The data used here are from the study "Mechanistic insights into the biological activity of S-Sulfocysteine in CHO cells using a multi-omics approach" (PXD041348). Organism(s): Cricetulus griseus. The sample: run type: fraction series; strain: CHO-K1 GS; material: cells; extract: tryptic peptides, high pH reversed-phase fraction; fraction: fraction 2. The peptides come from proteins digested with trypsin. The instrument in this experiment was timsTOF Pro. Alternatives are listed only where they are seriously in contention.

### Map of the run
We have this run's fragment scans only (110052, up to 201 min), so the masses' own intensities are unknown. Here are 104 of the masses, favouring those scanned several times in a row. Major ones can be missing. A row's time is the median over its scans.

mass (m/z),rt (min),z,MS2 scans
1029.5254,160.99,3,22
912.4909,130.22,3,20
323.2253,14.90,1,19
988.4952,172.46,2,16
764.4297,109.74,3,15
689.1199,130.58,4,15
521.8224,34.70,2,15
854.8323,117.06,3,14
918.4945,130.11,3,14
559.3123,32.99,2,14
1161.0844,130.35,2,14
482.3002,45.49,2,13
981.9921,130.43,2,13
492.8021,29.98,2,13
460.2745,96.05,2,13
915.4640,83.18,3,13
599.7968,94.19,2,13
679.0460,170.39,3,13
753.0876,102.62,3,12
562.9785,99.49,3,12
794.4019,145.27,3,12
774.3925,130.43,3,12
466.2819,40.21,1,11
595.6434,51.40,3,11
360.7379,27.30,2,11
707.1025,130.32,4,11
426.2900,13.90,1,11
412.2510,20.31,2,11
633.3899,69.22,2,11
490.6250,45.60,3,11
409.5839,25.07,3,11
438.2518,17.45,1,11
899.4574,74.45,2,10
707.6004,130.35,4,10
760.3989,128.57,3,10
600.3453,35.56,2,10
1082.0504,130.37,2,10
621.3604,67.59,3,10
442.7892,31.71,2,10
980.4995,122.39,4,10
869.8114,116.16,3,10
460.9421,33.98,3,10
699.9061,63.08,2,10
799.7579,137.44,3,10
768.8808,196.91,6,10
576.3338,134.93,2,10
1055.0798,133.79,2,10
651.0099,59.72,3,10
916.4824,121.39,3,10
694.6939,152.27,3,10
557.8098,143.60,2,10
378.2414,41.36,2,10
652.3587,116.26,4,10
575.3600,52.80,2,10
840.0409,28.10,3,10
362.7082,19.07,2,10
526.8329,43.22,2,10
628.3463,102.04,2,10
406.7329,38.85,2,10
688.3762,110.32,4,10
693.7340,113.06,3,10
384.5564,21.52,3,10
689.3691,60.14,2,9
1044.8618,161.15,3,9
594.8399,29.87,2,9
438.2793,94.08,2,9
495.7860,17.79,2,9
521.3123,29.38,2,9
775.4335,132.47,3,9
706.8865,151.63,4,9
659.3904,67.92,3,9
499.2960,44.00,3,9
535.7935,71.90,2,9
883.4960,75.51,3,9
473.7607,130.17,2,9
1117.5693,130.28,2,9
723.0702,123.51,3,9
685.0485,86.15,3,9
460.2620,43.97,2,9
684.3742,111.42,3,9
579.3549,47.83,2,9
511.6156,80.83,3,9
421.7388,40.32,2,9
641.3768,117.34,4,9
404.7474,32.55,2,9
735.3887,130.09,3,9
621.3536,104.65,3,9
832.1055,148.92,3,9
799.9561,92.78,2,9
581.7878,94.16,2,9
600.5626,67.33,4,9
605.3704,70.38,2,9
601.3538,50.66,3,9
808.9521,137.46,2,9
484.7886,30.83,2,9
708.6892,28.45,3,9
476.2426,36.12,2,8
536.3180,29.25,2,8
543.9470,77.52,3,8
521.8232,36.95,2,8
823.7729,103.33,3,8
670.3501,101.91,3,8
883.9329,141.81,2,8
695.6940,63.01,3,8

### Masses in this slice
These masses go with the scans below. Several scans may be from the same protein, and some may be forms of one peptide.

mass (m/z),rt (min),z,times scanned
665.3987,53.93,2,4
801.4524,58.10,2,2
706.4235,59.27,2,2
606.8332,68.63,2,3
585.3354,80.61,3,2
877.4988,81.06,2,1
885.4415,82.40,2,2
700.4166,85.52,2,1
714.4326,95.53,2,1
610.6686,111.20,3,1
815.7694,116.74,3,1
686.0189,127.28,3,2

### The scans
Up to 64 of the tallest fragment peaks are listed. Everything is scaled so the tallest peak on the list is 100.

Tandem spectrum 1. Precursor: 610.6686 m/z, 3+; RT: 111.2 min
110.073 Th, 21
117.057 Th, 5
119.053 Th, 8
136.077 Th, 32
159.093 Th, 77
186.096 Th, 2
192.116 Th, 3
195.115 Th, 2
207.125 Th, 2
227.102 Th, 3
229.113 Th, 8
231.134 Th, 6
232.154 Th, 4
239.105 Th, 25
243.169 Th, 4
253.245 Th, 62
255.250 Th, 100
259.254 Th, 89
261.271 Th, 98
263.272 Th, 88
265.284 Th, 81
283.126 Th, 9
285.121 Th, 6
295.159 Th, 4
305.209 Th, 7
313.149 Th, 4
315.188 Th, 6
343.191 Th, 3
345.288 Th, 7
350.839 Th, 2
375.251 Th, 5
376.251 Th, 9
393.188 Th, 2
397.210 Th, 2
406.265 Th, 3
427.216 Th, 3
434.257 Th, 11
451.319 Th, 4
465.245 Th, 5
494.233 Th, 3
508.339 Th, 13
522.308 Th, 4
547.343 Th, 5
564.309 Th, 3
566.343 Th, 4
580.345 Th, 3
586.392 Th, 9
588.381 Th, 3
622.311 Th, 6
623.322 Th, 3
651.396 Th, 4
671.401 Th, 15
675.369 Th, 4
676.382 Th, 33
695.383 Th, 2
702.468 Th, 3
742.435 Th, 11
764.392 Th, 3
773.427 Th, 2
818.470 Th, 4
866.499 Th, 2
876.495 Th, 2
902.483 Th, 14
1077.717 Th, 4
Peak assignments: 136.077 imm Y, 159.093 imm W, 406.265 a1, 434.257 b1, 451.319 y1, 508.339 y2, 547.343 b2, 671.401 y3, 676.382 b3, 742.435 y4, 773.427 b4, 902.483 b5
Top candidate: [+304.2071]-EIEPEWAYGK[+304.2071]
Estimated probability: 98%
From: peptidylprolyl isomerase (Fkbp3, A0A8C2MYU6)

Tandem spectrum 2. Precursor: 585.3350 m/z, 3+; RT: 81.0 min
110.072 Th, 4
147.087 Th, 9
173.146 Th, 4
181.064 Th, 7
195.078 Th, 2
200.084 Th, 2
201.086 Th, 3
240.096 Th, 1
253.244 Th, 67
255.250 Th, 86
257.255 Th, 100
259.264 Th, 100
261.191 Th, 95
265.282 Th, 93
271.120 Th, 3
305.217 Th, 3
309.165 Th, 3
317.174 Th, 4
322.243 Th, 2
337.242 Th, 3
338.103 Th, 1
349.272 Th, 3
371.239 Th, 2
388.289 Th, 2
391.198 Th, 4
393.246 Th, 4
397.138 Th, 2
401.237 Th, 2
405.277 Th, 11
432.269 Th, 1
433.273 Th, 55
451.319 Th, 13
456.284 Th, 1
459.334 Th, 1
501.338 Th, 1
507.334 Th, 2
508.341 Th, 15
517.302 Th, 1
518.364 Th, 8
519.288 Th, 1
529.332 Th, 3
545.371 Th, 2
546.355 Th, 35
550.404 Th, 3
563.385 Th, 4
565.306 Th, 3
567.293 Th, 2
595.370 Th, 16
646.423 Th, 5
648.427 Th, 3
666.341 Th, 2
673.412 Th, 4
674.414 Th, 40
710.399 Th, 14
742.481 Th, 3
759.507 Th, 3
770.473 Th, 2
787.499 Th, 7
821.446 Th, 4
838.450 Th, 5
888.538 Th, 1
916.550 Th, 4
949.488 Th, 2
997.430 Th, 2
Peak assignments: 405.277 a1, 433.273 b1, 451.319 y1, 508.341 y2, 518.364 a2, 529.332 b2-NH3, 546.355 b2, 595.370 y3, 646.423 a3, 674.414 b3, 710.399 y4, 759.507 a4, 770.473 b4-NH3, 787.499 b4, 838.450 y5, 916.550 b5, 949.488 y6-H2O
Top candidate: [+304.2071]-QIQLEQDSGK[+304.2071]
Estimated probability: 99%
From: Glutamyl-tRNA(Gln) amidotransferase subunit B, mitochondrial (Gatb, G3ID32)

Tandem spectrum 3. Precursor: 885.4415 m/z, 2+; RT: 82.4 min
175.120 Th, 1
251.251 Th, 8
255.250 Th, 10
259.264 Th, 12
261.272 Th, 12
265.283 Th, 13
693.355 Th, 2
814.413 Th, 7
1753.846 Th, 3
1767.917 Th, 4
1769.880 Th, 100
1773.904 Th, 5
Peak assignments: 175.120 y1, 693.355 b3, 1769.880 parent
Top candidate: [+304.2071]-C[+57.0215]VEPYVQVSDNR
Estimated probability: 60%
Alternative assignments: something else - 40%
From: EGF-containing fibulin-like extracellular matrix protein 2 (EFEMP2, O55058), if the peptide is right

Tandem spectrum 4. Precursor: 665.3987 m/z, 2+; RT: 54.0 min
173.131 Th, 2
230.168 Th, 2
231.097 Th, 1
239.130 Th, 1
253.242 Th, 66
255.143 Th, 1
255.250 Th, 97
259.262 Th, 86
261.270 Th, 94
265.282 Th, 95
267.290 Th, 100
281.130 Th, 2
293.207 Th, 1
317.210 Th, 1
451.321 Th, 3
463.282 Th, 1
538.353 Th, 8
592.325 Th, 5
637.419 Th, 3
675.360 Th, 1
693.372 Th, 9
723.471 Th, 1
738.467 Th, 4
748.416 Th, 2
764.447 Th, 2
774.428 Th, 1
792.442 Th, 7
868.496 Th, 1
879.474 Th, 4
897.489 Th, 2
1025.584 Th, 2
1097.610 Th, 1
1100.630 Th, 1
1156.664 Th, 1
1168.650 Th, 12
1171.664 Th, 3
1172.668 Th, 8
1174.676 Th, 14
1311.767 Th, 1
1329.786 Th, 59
Peak assignments: 451.321 y1, 463.282 b2, 538.353 y2, 592.325 b3, 637.419 y3, 675.360 b4-H2O, 693.372 b4, 738.467 y4, 764.447 a5, 774.428 b5-H2O, 792.442 b5, 879.474 b6, 1329.786 parent
Top candidate: [+304.2071]-GTETVSK[+304.2071]
Estimated probability: 90%
From: peptidylprolyl isomerase (Fkbp3, A0A8C2MYU6)

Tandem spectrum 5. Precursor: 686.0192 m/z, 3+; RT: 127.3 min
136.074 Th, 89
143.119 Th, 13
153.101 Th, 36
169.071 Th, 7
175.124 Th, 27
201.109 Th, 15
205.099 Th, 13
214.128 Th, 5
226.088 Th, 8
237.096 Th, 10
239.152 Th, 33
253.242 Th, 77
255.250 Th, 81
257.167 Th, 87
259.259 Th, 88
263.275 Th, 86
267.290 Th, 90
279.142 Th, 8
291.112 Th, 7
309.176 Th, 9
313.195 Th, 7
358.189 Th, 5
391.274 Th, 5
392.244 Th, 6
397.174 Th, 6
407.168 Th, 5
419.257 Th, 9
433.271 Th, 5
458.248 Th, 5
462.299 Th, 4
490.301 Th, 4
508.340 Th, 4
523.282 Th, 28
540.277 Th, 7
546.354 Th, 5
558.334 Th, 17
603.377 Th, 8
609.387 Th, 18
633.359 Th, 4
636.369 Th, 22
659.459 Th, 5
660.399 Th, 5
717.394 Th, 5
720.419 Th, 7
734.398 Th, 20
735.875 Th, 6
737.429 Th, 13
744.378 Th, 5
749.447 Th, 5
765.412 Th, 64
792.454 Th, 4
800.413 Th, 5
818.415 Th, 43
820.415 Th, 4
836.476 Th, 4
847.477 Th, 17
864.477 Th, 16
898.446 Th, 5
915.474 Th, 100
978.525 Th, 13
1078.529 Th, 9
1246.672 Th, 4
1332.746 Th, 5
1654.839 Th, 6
Peak assignments: 136.074 imm Y, 392.244 b1, 523.282 b2, 558.334 y5, 636.369 b3, 765.412 b4, 800.413 y7-H2O, 818.415 y7, 864.477 b5, 898.446 y8-NH3, 915.474 y8, 978.525 b6, 1078.529 y9
Top candidate: [+304.2071]-SMLEVNYPMENGIVR
Estimated probability: 99%
From: Actin-related protein 2 (LOC118237649, A0A8C2QJM9)

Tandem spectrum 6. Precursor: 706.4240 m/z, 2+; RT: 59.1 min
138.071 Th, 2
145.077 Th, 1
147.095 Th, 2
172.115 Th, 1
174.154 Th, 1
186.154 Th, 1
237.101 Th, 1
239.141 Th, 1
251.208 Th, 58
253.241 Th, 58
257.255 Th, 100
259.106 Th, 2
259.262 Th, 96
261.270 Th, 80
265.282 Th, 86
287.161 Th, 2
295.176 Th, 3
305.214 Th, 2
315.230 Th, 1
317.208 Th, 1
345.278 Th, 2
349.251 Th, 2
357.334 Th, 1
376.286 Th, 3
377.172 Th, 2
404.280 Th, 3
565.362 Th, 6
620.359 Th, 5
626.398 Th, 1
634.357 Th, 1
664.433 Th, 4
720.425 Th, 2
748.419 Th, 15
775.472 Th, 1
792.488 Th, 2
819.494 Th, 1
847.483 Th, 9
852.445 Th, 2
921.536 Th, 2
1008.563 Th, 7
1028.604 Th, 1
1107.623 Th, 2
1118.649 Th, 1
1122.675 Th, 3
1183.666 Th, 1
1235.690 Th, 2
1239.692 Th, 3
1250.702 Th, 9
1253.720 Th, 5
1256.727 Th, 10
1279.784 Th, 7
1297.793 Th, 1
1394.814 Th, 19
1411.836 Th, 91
Peak assignments: 305.214 cleaved tag, 376.286 a1, 404.280 b1, 565.362 y2, 620.359 b3, 664.433 y3, 720.425 a4, 748.419 b4, 775.472 y4-NH3, 792.488 y4, 819.494 a5, 847.483 b5, 921.536 y5, 1008.563 y6, 1279.784 b6, 1411.836 parent
Top candidate: [+304.2071]-VSEQVK[+304.2071]N
Estimated probability: 90%
From: peptidylprolyl isomerase (Fkbp3, A0A8C2MYU6)

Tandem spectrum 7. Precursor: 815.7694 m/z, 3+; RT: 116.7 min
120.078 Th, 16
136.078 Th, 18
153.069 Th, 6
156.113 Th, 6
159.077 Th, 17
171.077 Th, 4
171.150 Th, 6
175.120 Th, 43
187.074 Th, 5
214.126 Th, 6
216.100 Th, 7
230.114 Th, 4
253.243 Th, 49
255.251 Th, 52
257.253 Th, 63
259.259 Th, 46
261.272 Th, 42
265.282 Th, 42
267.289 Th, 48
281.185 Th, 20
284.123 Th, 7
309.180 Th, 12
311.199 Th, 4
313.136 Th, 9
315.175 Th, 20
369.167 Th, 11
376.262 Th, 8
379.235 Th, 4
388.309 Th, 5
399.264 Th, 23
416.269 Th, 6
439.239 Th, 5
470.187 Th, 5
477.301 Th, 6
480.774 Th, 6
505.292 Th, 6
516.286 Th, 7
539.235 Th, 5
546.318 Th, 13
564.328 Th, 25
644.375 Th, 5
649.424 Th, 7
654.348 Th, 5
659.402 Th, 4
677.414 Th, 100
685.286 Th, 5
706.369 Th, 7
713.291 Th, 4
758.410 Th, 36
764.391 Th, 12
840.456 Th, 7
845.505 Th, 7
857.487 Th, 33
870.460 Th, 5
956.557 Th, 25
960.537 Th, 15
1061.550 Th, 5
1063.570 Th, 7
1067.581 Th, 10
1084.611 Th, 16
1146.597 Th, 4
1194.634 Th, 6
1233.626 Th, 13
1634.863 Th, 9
Peak assignments: 175.120 y1, 284.123 PAD internal, 416.269 y3, 470.187 PADAD internal, 477.301 b2, 546.318 b3-H2O, 564.328 b3, 644.375 y5, 649.424 a4, 659.402 b4-H2O, 677.414 b4, 758.410 y6, 840.456 y7-NH3, 845.505 b6, 857.487 y7, 956.557 y8, 960.537 b7, 1067.581 y9-NH3, 1084.611 y9, 1146.597 b9, 1233.626 b10
Top candidate: [+304.2071]-ATSLPADADSQQVVNIDQLR
Estimated probability: 99%
From: Glutamyl-tRNA(Gln) amidotransferase subunit B, mitochondrial (Gatb, G3ID32)

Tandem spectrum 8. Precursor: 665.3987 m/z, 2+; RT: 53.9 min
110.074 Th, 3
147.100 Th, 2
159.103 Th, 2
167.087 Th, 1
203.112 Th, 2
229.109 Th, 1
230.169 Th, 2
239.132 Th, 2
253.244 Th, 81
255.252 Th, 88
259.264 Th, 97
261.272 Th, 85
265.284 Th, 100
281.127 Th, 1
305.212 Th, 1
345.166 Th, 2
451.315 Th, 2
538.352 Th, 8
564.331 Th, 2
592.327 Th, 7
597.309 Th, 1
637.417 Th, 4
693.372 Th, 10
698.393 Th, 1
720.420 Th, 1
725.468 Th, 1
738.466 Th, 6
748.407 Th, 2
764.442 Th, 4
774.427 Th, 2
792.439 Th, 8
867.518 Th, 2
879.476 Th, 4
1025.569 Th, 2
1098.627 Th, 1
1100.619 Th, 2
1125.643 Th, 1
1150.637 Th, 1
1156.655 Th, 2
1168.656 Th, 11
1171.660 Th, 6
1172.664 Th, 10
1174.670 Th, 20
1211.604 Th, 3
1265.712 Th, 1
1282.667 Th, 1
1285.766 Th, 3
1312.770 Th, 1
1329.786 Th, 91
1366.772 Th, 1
The same precursor as scan 4 and at about the same time. Shared peaks include scan 4's b3, b4, b5, b6, y1, y2, y3 and y4.
Peak assignments: 305.212 cleaved tag, 451.315 y1, 538.352 y2, 564.331 a3, 592.327 b3, 637.417 y3, 693.372 b4, 738.466 y4, 764.442 a5, 774.427 b5-H2O, 792.439 b5, 867.518 y5, 879.476 b6, 1329.786 parent
Top candidate: [+304.2071]-GTETVSK[+304.2071]
Estimated probability: 90%
From: peptidylprolyl isomerase (Fkbp3, A0A8C2MYU6)

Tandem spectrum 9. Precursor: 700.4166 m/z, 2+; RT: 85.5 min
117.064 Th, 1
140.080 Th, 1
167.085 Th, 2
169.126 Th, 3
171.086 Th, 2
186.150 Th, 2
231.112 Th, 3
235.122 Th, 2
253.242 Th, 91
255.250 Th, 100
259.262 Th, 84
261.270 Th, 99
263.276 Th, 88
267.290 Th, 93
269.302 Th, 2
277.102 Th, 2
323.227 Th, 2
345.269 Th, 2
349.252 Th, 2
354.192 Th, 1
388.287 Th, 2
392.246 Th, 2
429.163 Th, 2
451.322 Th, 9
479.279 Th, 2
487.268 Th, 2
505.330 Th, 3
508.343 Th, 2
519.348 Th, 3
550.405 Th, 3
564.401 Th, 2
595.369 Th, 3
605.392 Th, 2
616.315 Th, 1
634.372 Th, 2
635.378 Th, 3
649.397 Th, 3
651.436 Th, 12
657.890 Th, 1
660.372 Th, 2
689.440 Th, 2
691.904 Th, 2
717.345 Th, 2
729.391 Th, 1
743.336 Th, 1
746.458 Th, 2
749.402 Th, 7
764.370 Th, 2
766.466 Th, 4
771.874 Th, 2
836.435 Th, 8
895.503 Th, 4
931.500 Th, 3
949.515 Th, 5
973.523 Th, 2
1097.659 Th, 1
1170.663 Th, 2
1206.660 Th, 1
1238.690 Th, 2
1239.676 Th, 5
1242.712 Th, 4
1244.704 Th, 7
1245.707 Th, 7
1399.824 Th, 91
Peak assignments: 392.246 b1, 451.322 y1, 505.330 b2, 564.401 y2, 634.372 b3, 651.436 y3, 691.904 parent-NH3²⁺, 749.402 b4, 766.466 y4, 836.435 b5, 895.503 y5, 931.500 b6-H2O, 949.515 b6, 1399.824 parent
Top candidate: [+304.2071]-SIEDSIK[+304.2071]
Estimated probability: 90%
From: Annexin (LOC100773073, A0A8C2M6L5)

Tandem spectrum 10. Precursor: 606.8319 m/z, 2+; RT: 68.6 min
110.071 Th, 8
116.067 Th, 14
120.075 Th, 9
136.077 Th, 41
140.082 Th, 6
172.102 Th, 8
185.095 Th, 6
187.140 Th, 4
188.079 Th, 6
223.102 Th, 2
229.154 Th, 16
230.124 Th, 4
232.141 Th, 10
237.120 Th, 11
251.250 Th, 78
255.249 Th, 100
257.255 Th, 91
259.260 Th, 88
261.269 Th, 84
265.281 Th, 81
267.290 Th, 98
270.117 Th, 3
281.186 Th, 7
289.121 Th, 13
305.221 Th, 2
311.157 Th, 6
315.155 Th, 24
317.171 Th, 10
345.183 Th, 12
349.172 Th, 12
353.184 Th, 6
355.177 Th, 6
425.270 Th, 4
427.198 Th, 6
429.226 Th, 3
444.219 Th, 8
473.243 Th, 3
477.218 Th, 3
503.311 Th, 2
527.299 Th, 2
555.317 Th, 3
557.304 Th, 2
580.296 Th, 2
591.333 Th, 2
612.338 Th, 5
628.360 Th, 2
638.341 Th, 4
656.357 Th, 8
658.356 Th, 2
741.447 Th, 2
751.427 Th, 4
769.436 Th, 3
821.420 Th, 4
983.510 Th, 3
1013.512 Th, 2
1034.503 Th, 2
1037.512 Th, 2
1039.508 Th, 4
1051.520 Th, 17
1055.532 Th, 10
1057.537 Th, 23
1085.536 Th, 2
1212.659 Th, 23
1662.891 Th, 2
Peak assignments: 136.077 imm Y, 232.141 y2, 427.198 y4-NH3, 444.219 y4, 555.317 b2, 557.304 y5, 628.360 a3, 638.341 b3-H2O, 656.357 b3, 658.356 y6, 741.447 a4, 751.427 b4-H2O, 769.436 b4, 821.420 y7, 1212.659 parent
Top candidate: [+304.2071]-SYTLPDGR
Estimated probability: 75%
Alternative assignments: something else - 25%
From: Actin-related protein 2 (LOC118237649, A0A8C2QJM9), if the peptide is right

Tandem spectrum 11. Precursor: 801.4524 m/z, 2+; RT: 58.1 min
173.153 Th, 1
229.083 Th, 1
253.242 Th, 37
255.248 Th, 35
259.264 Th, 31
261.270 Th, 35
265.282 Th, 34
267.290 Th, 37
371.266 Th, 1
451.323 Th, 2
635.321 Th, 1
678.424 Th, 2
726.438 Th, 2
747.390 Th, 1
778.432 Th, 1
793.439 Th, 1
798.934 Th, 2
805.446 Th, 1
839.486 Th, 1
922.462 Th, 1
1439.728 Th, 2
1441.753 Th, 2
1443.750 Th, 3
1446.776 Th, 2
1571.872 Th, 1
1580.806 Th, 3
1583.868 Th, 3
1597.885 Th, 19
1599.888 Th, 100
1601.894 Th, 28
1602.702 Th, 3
Peak assignments: 451.323 y1, 635.321 b3, 726.438 y4, 1601.894 parent
Top candidate: [+304.2071]-DTNIQTSSK[+304.2071]
Estimated probability: 45%
Alternative assignments: something else - 55%
From: peptidylprolyl isomerase (Fkbp3, A0A8C2MYU6), if the peptide is right

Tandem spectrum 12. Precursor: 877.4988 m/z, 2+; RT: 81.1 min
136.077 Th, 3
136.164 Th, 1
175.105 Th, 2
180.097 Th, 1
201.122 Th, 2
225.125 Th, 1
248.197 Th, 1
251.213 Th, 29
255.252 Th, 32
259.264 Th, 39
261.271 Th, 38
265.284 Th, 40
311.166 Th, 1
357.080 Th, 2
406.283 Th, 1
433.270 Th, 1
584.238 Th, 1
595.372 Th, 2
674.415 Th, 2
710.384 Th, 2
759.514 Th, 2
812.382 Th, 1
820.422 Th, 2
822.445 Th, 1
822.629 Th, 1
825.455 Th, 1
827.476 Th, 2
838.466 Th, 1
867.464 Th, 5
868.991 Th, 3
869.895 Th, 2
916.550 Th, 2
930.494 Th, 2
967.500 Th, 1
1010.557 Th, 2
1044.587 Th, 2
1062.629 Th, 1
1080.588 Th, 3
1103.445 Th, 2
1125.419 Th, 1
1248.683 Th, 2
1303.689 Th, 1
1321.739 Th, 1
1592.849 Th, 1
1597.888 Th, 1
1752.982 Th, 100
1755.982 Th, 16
The same neutral mass as scan 2, at another charge and at about the same time. Recurring here: scan 2's b1, b3, b5, y3 and y5.
Peak assignments: 433.270 b1, 595.372 y3, 674.415 b3, 838.466 y5, 868.991 parent-NH3²⁺, 916.550 b5, 967.500 y6, 1044.587 b6, 1080.588 y7, 1303.689 b9, 1321.739 y9
Top candidate: [+304.2071]-QIQLEQDSGK[+304.2071]
Estimated probability: 90%
From: Glutamyl-tRNA(Gln) amidotransferase subunit B, mitochondrial (Gatb, G3ID32)

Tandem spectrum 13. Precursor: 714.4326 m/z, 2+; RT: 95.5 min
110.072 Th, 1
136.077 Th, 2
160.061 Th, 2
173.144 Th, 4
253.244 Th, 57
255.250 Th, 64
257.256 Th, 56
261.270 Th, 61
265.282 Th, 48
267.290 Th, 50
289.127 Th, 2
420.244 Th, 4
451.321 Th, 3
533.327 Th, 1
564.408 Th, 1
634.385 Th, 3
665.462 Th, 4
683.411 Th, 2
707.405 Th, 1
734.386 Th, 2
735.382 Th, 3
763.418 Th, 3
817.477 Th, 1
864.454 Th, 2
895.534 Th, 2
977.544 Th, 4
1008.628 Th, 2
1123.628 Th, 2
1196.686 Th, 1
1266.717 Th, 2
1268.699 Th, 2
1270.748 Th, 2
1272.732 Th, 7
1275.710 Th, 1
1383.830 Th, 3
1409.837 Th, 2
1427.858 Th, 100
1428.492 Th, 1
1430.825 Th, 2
Peak assignments: 420.244 b1, 451.321 y1, 533.327 b2, 564.408 y2, 634.385 b3, 665.462 y3, 763.418 b4, 864.454 b5, 895.534 y5, 977.544 b6, 1008.628 y6, 1427.858 parent
Top candidate: [+304.2071]-DLTETLK[+304.2071]
Estimated probability: 90%
From: Annexin (LOC100773073, A0A8C2M6L5)

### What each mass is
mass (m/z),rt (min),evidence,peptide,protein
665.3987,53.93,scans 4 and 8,[+304.2071]-GTETVSK[+304.2071],Fkbp3
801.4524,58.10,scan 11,[+304.2071]-DTNIQTSSK[+304.2071] (only a guess),"Fkbp3, if the peptide is right"
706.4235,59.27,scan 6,[+304.2071]-VSEQVK[+304.2071]N,Fkbp3
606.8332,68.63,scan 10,[+304.2071]-SYTLPDGR (uncertain),"Actin-related protein 2 (A0A8C2QJM9), if the peptide is right"
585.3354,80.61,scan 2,[+304.2071]-QIQLEQDSGK[+304.2071],Gatb
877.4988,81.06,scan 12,[+304.2071]-QIQLEQDSGK[+304.2071],Gatb
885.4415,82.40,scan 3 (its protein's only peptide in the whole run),[+304.2071]-C[+57.0215]VEPYVQVSDNR (uncertain),"EFEMP2, if the peptide is right (rests on one peptide)"
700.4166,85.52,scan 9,[+304.2071]-SIEDSIK[+304.2071],Annexin (A0A8C2M6L5)
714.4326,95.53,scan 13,[+304.2071]-DLTETLK[+304.2071],Annexin (A0A8C2M6L5)
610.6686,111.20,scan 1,[+304.2071]-EIEPEWAYGK[+304.2071],Fkbp3
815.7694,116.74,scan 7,[+304.2071]-ATSLPADADSQQVVNIDQLR,Gatb
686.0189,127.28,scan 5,[+304.2071]-SMLEVNYPMENGIVR,Actin-related protein 2 (A0A8C2QJM9)

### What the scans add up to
- Scans 1, 4, 6 and 8: 3 peptides of peptidylprolyl isomerase (Fkbp3, A0A8C2MYU6). These scans cover residues 74-87 and 191-200 of its 224 residues. Scan 11 may belong here too.
- Scans 2, 7 and 12: 2 peptides of Glutamyl-tRNA(Gln) amidotransferase subunit B, mitochondrial (Gatb, G3ID32). These scans cover residues 187-196 and 351-370 of its 557 residues.
- Scans 9 and 13: 2 peptides of Annexin (LOC100773073, A0A8C2M6L5). These scans cover residues 70-76 and 227-233 of its 327 residues.